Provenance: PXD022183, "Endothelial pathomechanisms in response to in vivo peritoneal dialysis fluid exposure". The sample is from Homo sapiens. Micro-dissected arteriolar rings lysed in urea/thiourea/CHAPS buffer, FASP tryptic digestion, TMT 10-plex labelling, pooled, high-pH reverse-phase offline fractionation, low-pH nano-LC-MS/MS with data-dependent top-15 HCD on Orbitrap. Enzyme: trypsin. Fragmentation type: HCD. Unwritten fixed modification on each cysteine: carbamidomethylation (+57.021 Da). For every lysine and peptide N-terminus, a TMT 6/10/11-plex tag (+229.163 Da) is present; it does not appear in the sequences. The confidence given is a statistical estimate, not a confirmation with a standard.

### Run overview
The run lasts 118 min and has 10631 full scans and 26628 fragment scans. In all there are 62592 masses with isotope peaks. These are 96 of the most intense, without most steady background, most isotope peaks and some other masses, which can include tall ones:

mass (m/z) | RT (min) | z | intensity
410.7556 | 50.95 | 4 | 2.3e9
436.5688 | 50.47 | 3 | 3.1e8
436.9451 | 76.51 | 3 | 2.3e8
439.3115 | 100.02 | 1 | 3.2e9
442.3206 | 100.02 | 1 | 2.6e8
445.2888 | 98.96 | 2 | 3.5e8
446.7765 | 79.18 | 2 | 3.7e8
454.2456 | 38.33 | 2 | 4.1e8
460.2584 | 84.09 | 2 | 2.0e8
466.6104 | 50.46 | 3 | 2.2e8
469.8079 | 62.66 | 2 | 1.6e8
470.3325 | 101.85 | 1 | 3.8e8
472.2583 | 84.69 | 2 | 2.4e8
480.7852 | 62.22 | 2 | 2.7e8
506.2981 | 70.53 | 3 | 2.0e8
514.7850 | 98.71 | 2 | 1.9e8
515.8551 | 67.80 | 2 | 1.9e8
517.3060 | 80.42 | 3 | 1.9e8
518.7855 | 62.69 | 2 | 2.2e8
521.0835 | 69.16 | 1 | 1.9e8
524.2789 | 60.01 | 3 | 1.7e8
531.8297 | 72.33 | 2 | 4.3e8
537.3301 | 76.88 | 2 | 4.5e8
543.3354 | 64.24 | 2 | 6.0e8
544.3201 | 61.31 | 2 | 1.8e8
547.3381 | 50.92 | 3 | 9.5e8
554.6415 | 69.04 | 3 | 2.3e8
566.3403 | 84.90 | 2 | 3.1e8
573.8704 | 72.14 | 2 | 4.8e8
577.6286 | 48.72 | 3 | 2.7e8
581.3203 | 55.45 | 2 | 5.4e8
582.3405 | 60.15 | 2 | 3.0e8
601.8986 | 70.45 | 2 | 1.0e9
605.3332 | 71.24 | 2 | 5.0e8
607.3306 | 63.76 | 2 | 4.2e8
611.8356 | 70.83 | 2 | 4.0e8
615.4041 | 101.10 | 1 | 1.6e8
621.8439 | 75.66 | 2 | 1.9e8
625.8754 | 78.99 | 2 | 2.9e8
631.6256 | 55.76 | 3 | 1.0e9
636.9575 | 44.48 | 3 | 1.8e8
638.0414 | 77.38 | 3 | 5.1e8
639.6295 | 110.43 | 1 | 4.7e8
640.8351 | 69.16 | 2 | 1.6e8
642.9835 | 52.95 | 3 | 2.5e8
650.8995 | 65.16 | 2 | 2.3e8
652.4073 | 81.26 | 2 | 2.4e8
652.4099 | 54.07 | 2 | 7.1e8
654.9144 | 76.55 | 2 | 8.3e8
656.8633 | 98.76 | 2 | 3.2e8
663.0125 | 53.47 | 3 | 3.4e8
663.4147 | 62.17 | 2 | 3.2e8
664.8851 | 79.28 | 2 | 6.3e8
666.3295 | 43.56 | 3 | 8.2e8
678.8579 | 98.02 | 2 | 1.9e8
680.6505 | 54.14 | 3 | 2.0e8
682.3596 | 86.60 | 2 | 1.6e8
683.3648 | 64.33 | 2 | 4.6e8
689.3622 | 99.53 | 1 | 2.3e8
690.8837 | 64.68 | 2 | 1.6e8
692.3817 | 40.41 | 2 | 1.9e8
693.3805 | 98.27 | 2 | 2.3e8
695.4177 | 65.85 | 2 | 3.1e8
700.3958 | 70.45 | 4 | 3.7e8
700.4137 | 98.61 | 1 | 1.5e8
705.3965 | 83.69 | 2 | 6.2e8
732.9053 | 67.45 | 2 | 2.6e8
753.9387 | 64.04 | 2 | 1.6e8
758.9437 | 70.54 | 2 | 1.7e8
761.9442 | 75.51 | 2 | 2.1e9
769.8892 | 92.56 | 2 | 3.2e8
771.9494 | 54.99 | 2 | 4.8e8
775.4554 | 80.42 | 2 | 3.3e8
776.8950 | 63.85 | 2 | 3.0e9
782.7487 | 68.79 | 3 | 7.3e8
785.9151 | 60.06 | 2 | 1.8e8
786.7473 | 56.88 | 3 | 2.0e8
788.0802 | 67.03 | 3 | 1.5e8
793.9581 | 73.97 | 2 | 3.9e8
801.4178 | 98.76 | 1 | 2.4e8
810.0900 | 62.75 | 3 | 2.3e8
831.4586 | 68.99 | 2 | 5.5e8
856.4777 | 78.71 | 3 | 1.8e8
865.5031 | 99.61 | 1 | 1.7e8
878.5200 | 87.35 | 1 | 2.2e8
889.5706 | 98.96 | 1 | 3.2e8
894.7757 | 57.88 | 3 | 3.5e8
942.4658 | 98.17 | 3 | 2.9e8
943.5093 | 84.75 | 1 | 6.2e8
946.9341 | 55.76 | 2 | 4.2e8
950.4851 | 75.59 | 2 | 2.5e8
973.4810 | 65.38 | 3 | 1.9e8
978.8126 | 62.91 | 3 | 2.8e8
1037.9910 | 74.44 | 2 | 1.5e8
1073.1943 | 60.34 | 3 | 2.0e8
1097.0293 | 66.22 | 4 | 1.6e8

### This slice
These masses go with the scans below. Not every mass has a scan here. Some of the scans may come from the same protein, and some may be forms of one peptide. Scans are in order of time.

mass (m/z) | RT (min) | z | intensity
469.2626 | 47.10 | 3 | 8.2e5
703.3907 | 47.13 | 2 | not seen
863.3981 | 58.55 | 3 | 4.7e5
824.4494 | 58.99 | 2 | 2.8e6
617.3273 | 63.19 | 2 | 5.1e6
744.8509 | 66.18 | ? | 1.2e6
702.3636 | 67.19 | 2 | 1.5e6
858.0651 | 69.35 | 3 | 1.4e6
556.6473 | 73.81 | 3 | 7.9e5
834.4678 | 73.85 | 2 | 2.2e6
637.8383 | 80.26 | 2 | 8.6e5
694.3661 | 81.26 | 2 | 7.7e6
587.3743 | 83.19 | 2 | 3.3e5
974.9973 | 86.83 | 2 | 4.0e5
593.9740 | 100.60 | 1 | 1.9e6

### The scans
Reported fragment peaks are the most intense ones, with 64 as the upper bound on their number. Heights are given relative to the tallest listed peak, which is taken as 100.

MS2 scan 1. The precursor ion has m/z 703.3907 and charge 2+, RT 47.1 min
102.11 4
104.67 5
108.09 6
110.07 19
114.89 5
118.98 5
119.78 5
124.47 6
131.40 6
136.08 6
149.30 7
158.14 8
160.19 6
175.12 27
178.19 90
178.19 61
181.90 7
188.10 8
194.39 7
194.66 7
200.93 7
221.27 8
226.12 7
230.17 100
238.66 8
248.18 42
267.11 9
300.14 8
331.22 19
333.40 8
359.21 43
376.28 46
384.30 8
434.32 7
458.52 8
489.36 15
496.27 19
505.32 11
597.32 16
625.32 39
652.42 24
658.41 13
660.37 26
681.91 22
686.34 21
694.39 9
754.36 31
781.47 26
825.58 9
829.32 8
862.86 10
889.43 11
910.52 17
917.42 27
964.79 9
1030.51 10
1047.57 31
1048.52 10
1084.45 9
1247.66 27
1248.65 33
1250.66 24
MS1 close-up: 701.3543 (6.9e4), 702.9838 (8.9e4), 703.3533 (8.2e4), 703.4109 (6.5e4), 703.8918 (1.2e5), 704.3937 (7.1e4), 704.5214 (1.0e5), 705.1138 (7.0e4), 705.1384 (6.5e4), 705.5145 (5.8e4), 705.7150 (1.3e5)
Matched peaks:
  376.28 y1
  489.36 y2
  652.42 y3
  781.47 y4
  910.52 y5
  1047.57 y6
  359.21 b1
  496.27 b2
  625.32 b3
  754.36 b4
  917.42 b5
  1030.51 b6
  331.22 a1
  597.32 a3
  889.43 a5
  694.39 p-H2O++
  110.07 immonium H
  136.08 immonium Y
  230.17 intact tag
Proposed sequence: EHEEYLK (very high)
From: DDRGK domain-containing protein 1 (DDRGK1, Q96HY6)

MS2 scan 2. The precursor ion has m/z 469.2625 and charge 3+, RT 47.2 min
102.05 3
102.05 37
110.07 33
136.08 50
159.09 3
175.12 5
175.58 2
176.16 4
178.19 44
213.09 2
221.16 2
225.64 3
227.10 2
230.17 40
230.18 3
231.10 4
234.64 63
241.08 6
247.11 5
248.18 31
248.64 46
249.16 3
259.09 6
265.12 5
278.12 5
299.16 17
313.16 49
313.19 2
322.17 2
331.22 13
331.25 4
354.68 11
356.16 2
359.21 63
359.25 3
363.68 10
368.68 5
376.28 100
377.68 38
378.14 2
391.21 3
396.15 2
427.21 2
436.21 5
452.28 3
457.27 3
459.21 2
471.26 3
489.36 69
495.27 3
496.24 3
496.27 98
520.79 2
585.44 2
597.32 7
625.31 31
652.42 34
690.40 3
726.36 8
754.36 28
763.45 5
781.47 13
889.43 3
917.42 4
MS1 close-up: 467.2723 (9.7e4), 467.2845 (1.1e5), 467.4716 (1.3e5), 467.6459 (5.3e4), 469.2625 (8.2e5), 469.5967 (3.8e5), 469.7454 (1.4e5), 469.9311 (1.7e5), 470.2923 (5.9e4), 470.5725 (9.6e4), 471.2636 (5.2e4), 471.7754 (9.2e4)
Same neutral mass as scan 1, in a different charge state and at about the same time. The peaks in common include that scan's b2, b3, b4, b5, y1, y2, y3 and y4.
Matched peaks:
  376.28 y1
  489.36 y2
  652.42 y3
  781.47 y4
  359.21 b1
  496.27 b2
  248.64 b2++
  625.31 b3
  313.16 b3++
  754.36 b4
  377.68 b4++
  917.42 b5
  459.21 b5++
  359.25 y1-NH3
  763.45 y4-H2O
  368.68 b4-H2O++
  331.22 a1
  597.32 a3
  726.36 a4
  889.43 a5
  231.10 internal EE-CO
  241.08 internal EE-H2O
  259.09 internal EE
  378.14 internal HEE-H2O
  396.15 internal HEE
  102.05 immonium E
  110.07 immonium H
  136.08 immonium Y
  230.17 intact tag
Proposed sequence: EHEEYLK (very high)
From: DDRGK domain-containing protein 1 (DDRGK1, Q96HY6)

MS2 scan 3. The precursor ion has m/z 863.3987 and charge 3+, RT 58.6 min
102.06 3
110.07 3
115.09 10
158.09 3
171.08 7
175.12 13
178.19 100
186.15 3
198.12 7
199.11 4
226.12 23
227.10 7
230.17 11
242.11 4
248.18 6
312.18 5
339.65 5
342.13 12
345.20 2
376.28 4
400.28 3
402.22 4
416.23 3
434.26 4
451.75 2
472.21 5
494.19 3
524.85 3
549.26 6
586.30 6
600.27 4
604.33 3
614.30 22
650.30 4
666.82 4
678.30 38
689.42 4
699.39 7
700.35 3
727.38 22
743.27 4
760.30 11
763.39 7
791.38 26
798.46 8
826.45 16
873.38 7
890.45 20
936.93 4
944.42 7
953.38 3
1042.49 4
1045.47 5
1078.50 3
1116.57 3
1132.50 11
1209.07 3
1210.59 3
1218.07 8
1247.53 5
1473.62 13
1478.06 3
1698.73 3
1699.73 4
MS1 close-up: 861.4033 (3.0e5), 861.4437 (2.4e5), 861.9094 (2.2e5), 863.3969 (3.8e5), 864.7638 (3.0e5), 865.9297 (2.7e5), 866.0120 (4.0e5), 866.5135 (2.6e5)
Matched peaks:
  175.12 y1
  312.18 y2
  472.21 y3
  600.27 y4
  760.30 y5
  873.38 y6
  944.42 y7
  1045.47 y8
  1132.50 y9
  1247.53 y10
  1473.62 y12
  1698.73 y14
  345.20 b1
  402.22 b2
  549.26 b3
  678.30 b4
  791.38 b5
  890.45 b6
  158.09 y1-NH3
  743.27 y5-NH3
  614.30 b4-CH4SO
  727.38 b5-CH4SO
  826.45 b6-CH4SO
  650.30 a4
  763.39 a5
  342.13 internal PED
  102.06 immonium E
  110.07 immonium H
  230.17 intact tag
  1699.73 y14 isotope
Proposed sequence: DGM(ox)ELVPQPEDSTAICQCHR (very high)
From: Protein O-glucosyltransferase 3 (POGLUT3, Q7Z4H8)

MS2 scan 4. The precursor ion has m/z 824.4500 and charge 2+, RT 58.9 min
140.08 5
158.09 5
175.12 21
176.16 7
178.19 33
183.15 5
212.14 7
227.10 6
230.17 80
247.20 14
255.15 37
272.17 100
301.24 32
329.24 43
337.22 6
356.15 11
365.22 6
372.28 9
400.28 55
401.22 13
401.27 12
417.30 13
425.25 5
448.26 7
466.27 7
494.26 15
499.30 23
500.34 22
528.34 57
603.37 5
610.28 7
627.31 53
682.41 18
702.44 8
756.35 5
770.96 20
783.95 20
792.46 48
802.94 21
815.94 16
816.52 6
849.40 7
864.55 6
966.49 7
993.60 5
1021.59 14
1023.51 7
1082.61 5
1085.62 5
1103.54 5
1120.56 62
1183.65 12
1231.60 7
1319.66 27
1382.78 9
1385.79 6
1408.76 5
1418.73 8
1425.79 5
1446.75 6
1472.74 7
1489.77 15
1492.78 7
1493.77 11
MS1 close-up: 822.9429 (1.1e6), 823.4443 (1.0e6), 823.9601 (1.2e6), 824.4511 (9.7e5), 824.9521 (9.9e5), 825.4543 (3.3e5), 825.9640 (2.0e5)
Matched peaks:
  175.12 y1
  272.17 y2
  401.22 y3
  627.31 y5
  756.35 y6
  966.49 y8
  1023.51 y9
  1120.56 y10
  1319.66 y12
  329.24 b1
  400.28 b2
  528.34 b3
  682.41 b5
  1021.59 b8
  158.09 y1-NH3
  255.15 y2-NH3
  610.28 y5-NH3
  1103.54 y10-NH3
  1231.60 y11-NH3
  301.24 a1
  372.28 a2
  500.34 a3
  993.60 a8
  815.94 p-NH3++
  227.10 internal EP
  356.15 internal EPE
  365.22 internal PGPL
  494.26 internal PGPLE
  230.17 intact tag
Proposed sequence: VAQPGPLEPEEPR (very high)
From: DDRGK domain-containing protein 1 (DDRGK1, Q96HY6)

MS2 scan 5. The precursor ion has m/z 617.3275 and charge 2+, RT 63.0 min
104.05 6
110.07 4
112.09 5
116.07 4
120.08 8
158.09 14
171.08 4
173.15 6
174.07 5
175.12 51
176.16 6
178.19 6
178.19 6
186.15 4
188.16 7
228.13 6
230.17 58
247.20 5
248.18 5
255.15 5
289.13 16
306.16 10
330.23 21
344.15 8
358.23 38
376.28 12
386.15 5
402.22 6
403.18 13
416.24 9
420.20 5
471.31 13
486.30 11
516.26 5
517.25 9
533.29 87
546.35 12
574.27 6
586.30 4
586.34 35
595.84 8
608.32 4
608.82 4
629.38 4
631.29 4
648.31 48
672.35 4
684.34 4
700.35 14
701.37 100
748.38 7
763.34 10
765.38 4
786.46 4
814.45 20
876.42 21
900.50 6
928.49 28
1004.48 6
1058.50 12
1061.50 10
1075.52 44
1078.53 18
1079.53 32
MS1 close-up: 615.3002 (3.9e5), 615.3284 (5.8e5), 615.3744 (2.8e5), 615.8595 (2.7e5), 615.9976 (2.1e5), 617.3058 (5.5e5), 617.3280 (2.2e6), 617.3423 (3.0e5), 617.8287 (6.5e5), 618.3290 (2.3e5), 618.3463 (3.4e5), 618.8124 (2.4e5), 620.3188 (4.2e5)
Matched peaks:
  175.12 y1
  306.16 y2
  420.20 y3
  533.29 y4
  648.31 y5
  763.34 y6
  876.42 y7
  358.23 b1
  471.31 b2
  586.34 b3
  701.37 b4
  814.45 b5
  928.49 b6
  158.09 y1-NH3
  289.13 y2-NH3
  403.18 y3-NH3
  516.26 y4-NH3
  631.29 y5-NH3
  684.34 b4-NH3
  330.23 a1
  786.46 a5
  900.50 a6
  608.32 p-H2O++
  608.82 p-NH3++
  228.13 internal LN
  344.15 internal LDD
  104.05 immonium M
  112.09 immonium R-NH3
  230.17 intact tag
Proposed sequence: QLDDLNMR (very high)
From: Utrophin (UTRN, P46939)

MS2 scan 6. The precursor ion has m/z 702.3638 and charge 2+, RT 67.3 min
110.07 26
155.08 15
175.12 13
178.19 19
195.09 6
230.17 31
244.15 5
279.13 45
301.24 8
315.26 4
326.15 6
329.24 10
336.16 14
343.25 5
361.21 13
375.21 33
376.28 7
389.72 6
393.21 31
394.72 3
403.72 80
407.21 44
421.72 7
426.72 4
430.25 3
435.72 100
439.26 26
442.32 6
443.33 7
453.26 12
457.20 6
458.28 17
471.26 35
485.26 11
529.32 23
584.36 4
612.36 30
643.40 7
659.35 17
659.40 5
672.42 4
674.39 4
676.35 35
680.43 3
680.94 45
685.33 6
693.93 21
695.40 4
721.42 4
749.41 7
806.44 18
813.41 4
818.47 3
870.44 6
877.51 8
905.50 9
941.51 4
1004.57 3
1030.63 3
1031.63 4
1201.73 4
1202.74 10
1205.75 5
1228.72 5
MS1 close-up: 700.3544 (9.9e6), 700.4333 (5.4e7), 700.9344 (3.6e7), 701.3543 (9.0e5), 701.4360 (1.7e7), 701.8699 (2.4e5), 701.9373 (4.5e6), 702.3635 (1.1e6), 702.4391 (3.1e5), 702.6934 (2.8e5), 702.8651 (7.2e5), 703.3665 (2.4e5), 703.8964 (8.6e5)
Matched peaks:
  279.13 y2
  336.16 y3
  343.25 b1
  458.28 b2
  529.32 b3
  676.35 b4
  813.41 b5
  407.21 b5++
  870.44 b6
  435.72 b6++
  485.26 b7++
  612.36 b4-CH4SO
  749.41 b5-CH4SO
  806.44 b6-CH4SO
  426.72 b6-H2O++
  905.50 b7-CH4SO
  1004.57 b8-CH4SO
  315.26 a1
  110.07 immonium H
  230.17 intact tag
Proposed sequence: IDAM(ox)HGVVGPY (very high)
From: Phosphoglucomutase-1 (PGM1, P36871)

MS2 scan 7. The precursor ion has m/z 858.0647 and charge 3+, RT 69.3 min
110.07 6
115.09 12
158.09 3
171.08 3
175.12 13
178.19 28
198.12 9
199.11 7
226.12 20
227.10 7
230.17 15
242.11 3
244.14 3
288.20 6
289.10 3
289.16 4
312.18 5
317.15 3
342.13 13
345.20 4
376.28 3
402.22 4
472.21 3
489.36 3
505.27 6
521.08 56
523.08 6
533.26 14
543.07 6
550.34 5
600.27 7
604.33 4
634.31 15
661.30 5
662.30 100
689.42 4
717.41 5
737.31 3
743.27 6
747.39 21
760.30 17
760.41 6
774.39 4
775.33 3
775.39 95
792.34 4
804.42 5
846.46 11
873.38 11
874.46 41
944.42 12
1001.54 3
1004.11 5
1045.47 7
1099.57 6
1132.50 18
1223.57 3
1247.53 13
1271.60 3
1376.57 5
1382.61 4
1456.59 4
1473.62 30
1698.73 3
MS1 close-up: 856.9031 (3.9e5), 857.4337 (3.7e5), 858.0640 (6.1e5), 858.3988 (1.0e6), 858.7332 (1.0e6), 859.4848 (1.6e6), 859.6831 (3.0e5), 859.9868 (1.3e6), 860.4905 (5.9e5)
Against scan 3, this peptide measures about 16.00 Da lighter. Recurring here: that scan's y5, y6, y7, y8, y9, y10, y12 and y14. Moved by the same mass: scan 3's b3 to 533.26, b4 to 662.30, b5 to 775.39, b6 to 874.46.
Matched peaks:
  175.12 y1
  312.18 y2
  472.21 y3
  600.27 y4
  760.30 y5
  873.38 y6
  944.42 y7
  1045.47 y8
  1132.50 y9
  1247.53 y10
  1376.57 y11
  1473.62 y12
  737.31 y12++
  1698.73 y14
  345.20 b1
  402.22 b2
  533.26 b3
  662.30 b4
  775.39 b5
  874.46 b6
  1099.57 b8
  158.09 y1-NH3
  743.27 y5-NH3
  1456.59 y12-NH3
  792.34 y13-H2O++
  505.27 a3
  634.31 a4
  747.39 a5
  846.46 a6
  198.12 internal PQ-CO
  199.11 internal PE-CO
  226.12 internal PQ
  227.10 internal PE
  289.10 internal CQ
  342.13 internal PED
  110.07 immonium H
  230.17 intact tag
Proposed sequence: DGMELVPQPEDSTAICQCHR (very high)
From: Protein O-glucosyltransferase 3 (POGLUT3, Q7Z4H8)

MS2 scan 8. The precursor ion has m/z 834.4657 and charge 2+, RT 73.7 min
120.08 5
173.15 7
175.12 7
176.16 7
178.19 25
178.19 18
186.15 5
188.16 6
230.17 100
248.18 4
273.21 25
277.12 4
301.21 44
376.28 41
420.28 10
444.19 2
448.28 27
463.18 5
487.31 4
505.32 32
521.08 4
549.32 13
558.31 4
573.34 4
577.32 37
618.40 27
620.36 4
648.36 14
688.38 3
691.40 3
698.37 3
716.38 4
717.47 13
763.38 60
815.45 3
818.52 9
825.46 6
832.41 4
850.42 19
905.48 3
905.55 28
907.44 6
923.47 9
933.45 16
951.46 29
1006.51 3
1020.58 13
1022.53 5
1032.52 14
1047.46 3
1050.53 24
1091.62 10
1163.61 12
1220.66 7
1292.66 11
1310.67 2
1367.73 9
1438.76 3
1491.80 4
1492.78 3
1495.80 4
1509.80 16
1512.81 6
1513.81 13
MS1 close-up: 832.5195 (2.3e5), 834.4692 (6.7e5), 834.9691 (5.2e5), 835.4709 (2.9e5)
Matched peaks:
  376.28 y1
  505.32 y2
  618.40 y3
  717.47 y4
  818.52 y5
  905.55 y6
  1020.58 y7
  1091.62 y8
  1220.66 y9
  1367.73 y10
  301.21 b1
  448.28 b2
  577.32 b3
  648.36 b4
  763.38 b5
  850.42 b6
  951.46 b7
  1050.53 b8
  1163.61 b9
  1292.66 b10
  487.31 y2-H2O
  832.41 b6-H2O
  933.45 b7-H2O
  1032.52 b8-H2O
  273.21 a1
  420.28 a2
  549.32 a3
  620.36 a4
  923.47 a7
  1022.53 a8
  825.46 p-H2O++
  277.12 internal FE
  463.18 internal FEAD
  120.08 immonium F
  230.17 intact tag
Proposed sequence: AFEADSTVIEK (very high)
From: Utrophin (UTRN, P46939)

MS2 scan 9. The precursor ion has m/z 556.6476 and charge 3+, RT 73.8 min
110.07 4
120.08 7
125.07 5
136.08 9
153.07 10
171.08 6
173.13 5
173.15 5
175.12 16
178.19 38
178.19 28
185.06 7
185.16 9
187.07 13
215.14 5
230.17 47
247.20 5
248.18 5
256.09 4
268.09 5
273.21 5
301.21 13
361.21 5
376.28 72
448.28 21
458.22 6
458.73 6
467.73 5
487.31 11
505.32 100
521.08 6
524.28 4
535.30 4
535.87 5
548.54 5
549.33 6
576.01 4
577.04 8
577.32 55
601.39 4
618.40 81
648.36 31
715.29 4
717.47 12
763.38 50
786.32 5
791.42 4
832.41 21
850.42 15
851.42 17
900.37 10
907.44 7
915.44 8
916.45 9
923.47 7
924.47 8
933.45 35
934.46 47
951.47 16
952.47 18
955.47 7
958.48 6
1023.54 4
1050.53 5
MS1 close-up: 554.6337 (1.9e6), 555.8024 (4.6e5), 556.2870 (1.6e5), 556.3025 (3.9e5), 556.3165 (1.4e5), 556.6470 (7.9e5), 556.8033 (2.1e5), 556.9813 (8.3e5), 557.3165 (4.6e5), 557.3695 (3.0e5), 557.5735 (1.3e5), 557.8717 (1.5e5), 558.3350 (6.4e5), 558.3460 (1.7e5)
The same neutral mass as scan 8, at another charge and at about the same time. Recurring here: scan 8's b5, b6, b7, b8, y1, y2, y3 and y4.
Matched peaks:
  376.28 y1
  505.32 y2
  618.40 y3
  717.47 y4
  301.21 b1
  448.28 b2
  577.32 b3
  648.36 b4
  763.38 b5
  850.42 b6
  951.47 b7
  1050.53 b8
  487.31 y2-H2O
  832.41 b6-H2O
  933.45 b7-H2O
  273.21 a1
  549.33 a3
  923.47 a7
  187.07 internal AD
  120.08 immonium F
  230.17 intact tag
  952.47 b7 isotope
Proposed sequence: AFEADSTVIEK (very high)
From: Utrophin (UTRN, P46939)

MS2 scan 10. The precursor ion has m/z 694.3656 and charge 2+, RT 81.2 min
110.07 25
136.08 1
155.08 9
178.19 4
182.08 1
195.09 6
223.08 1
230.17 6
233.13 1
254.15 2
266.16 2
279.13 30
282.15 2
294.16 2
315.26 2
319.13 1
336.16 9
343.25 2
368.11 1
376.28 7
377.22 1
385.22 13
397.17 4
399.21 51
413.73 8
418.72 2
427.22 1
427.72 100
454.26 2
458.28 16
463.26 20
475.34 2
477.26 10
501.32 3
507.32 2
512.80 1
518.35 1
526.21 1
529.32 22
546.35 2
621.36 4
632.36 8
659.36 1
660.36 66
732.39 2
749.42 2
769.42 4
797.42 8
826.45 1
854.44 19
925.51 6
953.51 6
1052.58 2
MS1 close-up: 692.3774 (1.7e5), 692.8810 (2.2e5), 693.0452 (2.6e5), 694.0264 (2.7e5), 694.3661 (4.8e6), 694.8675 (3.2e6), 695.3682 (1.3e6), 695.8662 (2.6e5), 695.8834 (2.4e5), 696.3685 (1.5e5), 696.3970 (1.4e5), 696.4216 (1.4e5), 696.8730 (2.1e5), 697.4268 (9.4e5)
Relative to scan 6, the neutral mass is about 16.00 Da lighter. Recurring here: scan 6's b1, b2, b3, y2 and y3. Shifted by that mass, divided by the ion's charge: scan 6's b4 to 660.36, b5 to 797.42, b5++ to 399.21, b6 to 854.44, b6++ to 427.72.
Matched peaks:
  182.08 y1
  279.13 y2
  336.16 y3
  343.25 b1
  458.28 b2
  529.32 b3
  660.36 b4
  797.42 b5
  399.21 b5++
  854.44 b6
  427.72 b6++
  953.51 b7
  477.26 b7++
  1052.58 b8
  418.72 b6-H2O++
  315.26 a1
  501.32 a3
  632.36 a4
  769.42 a5
  826.45 a6
  925.51 a7
  155.08 internal GP
  195.09 internal HG
  254.15 internal VGP
  294.16 internal HGV
  110.07 immonium H
  136.08 immonium Y
  230.17 intact tag
Proposed sequence: IDAMHGVVGPY (very high)
From: Phosphoglucomutase-1 (PGM1, P36871)

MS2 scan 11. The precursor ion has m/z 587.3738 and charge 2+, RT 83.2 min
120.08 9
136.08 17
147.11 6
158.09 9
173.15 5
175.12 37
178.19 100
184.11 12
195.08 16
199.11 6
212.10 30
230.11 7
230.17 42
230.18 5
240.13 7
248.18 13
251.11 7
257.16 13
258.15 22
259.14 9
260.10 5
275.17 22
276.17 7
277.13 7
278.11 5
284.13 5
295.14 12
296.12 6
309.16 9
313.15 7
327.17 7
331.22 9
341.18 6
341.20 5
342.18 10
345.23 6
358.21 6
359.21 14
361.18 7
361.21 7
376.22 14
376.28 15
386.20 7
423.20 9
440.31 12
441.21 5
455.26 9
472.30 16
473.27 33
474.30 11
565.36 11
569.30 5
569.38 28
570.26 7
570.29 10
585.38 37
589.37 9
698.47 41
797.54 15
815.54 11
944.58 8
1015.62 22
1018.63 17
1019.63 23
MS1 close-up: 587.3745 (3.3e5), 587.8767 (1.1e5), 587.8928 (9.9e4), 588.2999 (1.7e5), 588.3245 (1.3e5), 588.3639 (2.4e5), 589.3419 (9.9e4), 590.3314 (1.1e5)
Matched peaks:
  175.12 y1
  276.17 y2
  589.37 y5
  815.54 y7
  359.21 b1
  472.30 b2
  585.38 b3
  698.47 b4
  158.09 y1-NH3
  259.14 y2-NH3
  331.22 a1
  230.17 intact tag
Proposed sequence: EILLSLTR (very high)
From: Protein O-glucosyltransferase 3 (POGLUT3, Q7Z4H8)

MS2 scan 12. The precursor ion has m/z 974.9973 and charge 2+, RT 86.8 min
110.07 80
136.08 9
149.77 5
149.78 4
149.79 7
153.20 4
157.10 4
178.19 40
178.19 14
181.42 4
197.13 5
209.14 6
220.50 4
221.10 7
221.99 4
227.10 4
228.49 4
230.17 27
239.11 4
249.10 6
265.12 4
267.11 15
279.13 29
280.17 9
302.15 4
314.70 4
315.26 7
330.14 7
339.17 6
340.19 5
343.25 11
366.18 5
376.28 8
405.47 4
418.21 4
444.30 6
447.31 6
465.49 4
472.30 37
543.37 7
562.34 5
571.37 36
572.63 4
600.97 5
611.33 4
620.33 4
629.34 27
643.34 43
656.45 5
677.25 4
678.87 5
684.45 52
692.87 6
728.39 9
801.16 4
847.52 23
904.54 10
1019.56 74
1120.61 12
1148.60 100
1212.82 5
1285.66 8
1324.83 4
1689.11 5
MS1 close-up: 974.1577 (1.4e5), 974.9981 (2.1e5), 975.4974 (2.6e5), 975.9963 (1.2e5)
Matched peaks:
  279.13 y2
  343.25 b1
  472.30 b2
  571.37 b3
  684.45 b4
  847.52 b5
  904.54 b6
  1019.56 b7
  1148.60 b8
  1285.66 b9
  643.34 b9++
  692.87 b10++
  728.39 b11++
  315.26 a1
  444.30 a2
  543.37 a3
  656.45 a4
  1120.61 a8
  239.11 internal EH-CO
  249.10 internal EH-H2O
  267.11 internal EH
  366.18 internal EHV
  110.07 immonium H
  136.08 immonium Y
  230.17 intact tag
Proposed sequence: IEVLYGDEHVAQSPY (very high)
From: Protein O-glucosyltransferase 3 (POGLUT3, Q7Z4H8)

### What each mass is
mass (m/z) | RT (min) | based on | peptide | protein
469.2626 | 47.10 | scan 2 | EHEEYLK | DDRGK1
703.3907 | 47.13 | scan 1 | EHEEYLK | DDRGK1
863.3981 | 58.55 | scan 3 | DGM(ox)ELVPQPEDSTAICQCHR | POGLUT3
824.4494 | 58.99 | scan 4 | VAQPGPLEPEEPR | DDRGK1
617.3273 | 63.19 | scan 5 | QLDDLNMR | UTRN
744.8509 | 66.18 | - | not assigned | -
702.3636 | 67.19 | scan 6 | IDAM(ox)HGVVGPY | PGM1
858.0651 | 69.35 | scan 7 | DGMELVPQPEDSTAICQCHR | POGLUT3
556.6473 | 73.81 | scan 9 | AFEADSTVIEK | UTRN
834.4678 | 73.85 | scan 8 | AFEADSTVIEK | UTRN
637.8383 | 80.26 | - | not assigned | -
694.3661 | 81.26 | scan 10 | IDAMHGVVGPY | PGM1
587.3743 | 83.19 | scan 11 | EILLSLTR | POGLUT3
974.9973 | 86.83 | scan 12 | IEVLYGDEHVAQSPY | POGLUT3
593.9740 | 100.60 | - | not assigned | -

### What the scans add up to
- Scans 1, 2 and 4: 2 peptides of DDRGK domain-containing protein 1 (DDRGK1, Q96HY6). These scans cover residues 47-59 and 185-191 of its 314 residues.
- Scans 3, 7, 11 and 12: 3 peptides of Protein O-glucosyltransferase 3 (POGLUT3, Q7Z4H8). These scans cover residues 116-130, 220-227 and 480-499 of its 507 residues.
- Scans 5, 8 and 9: 2 peptides of Utrophin (UTRN, P46939). These scans cover residues 1020-1030 and 2773-2780 of its 3433 residues.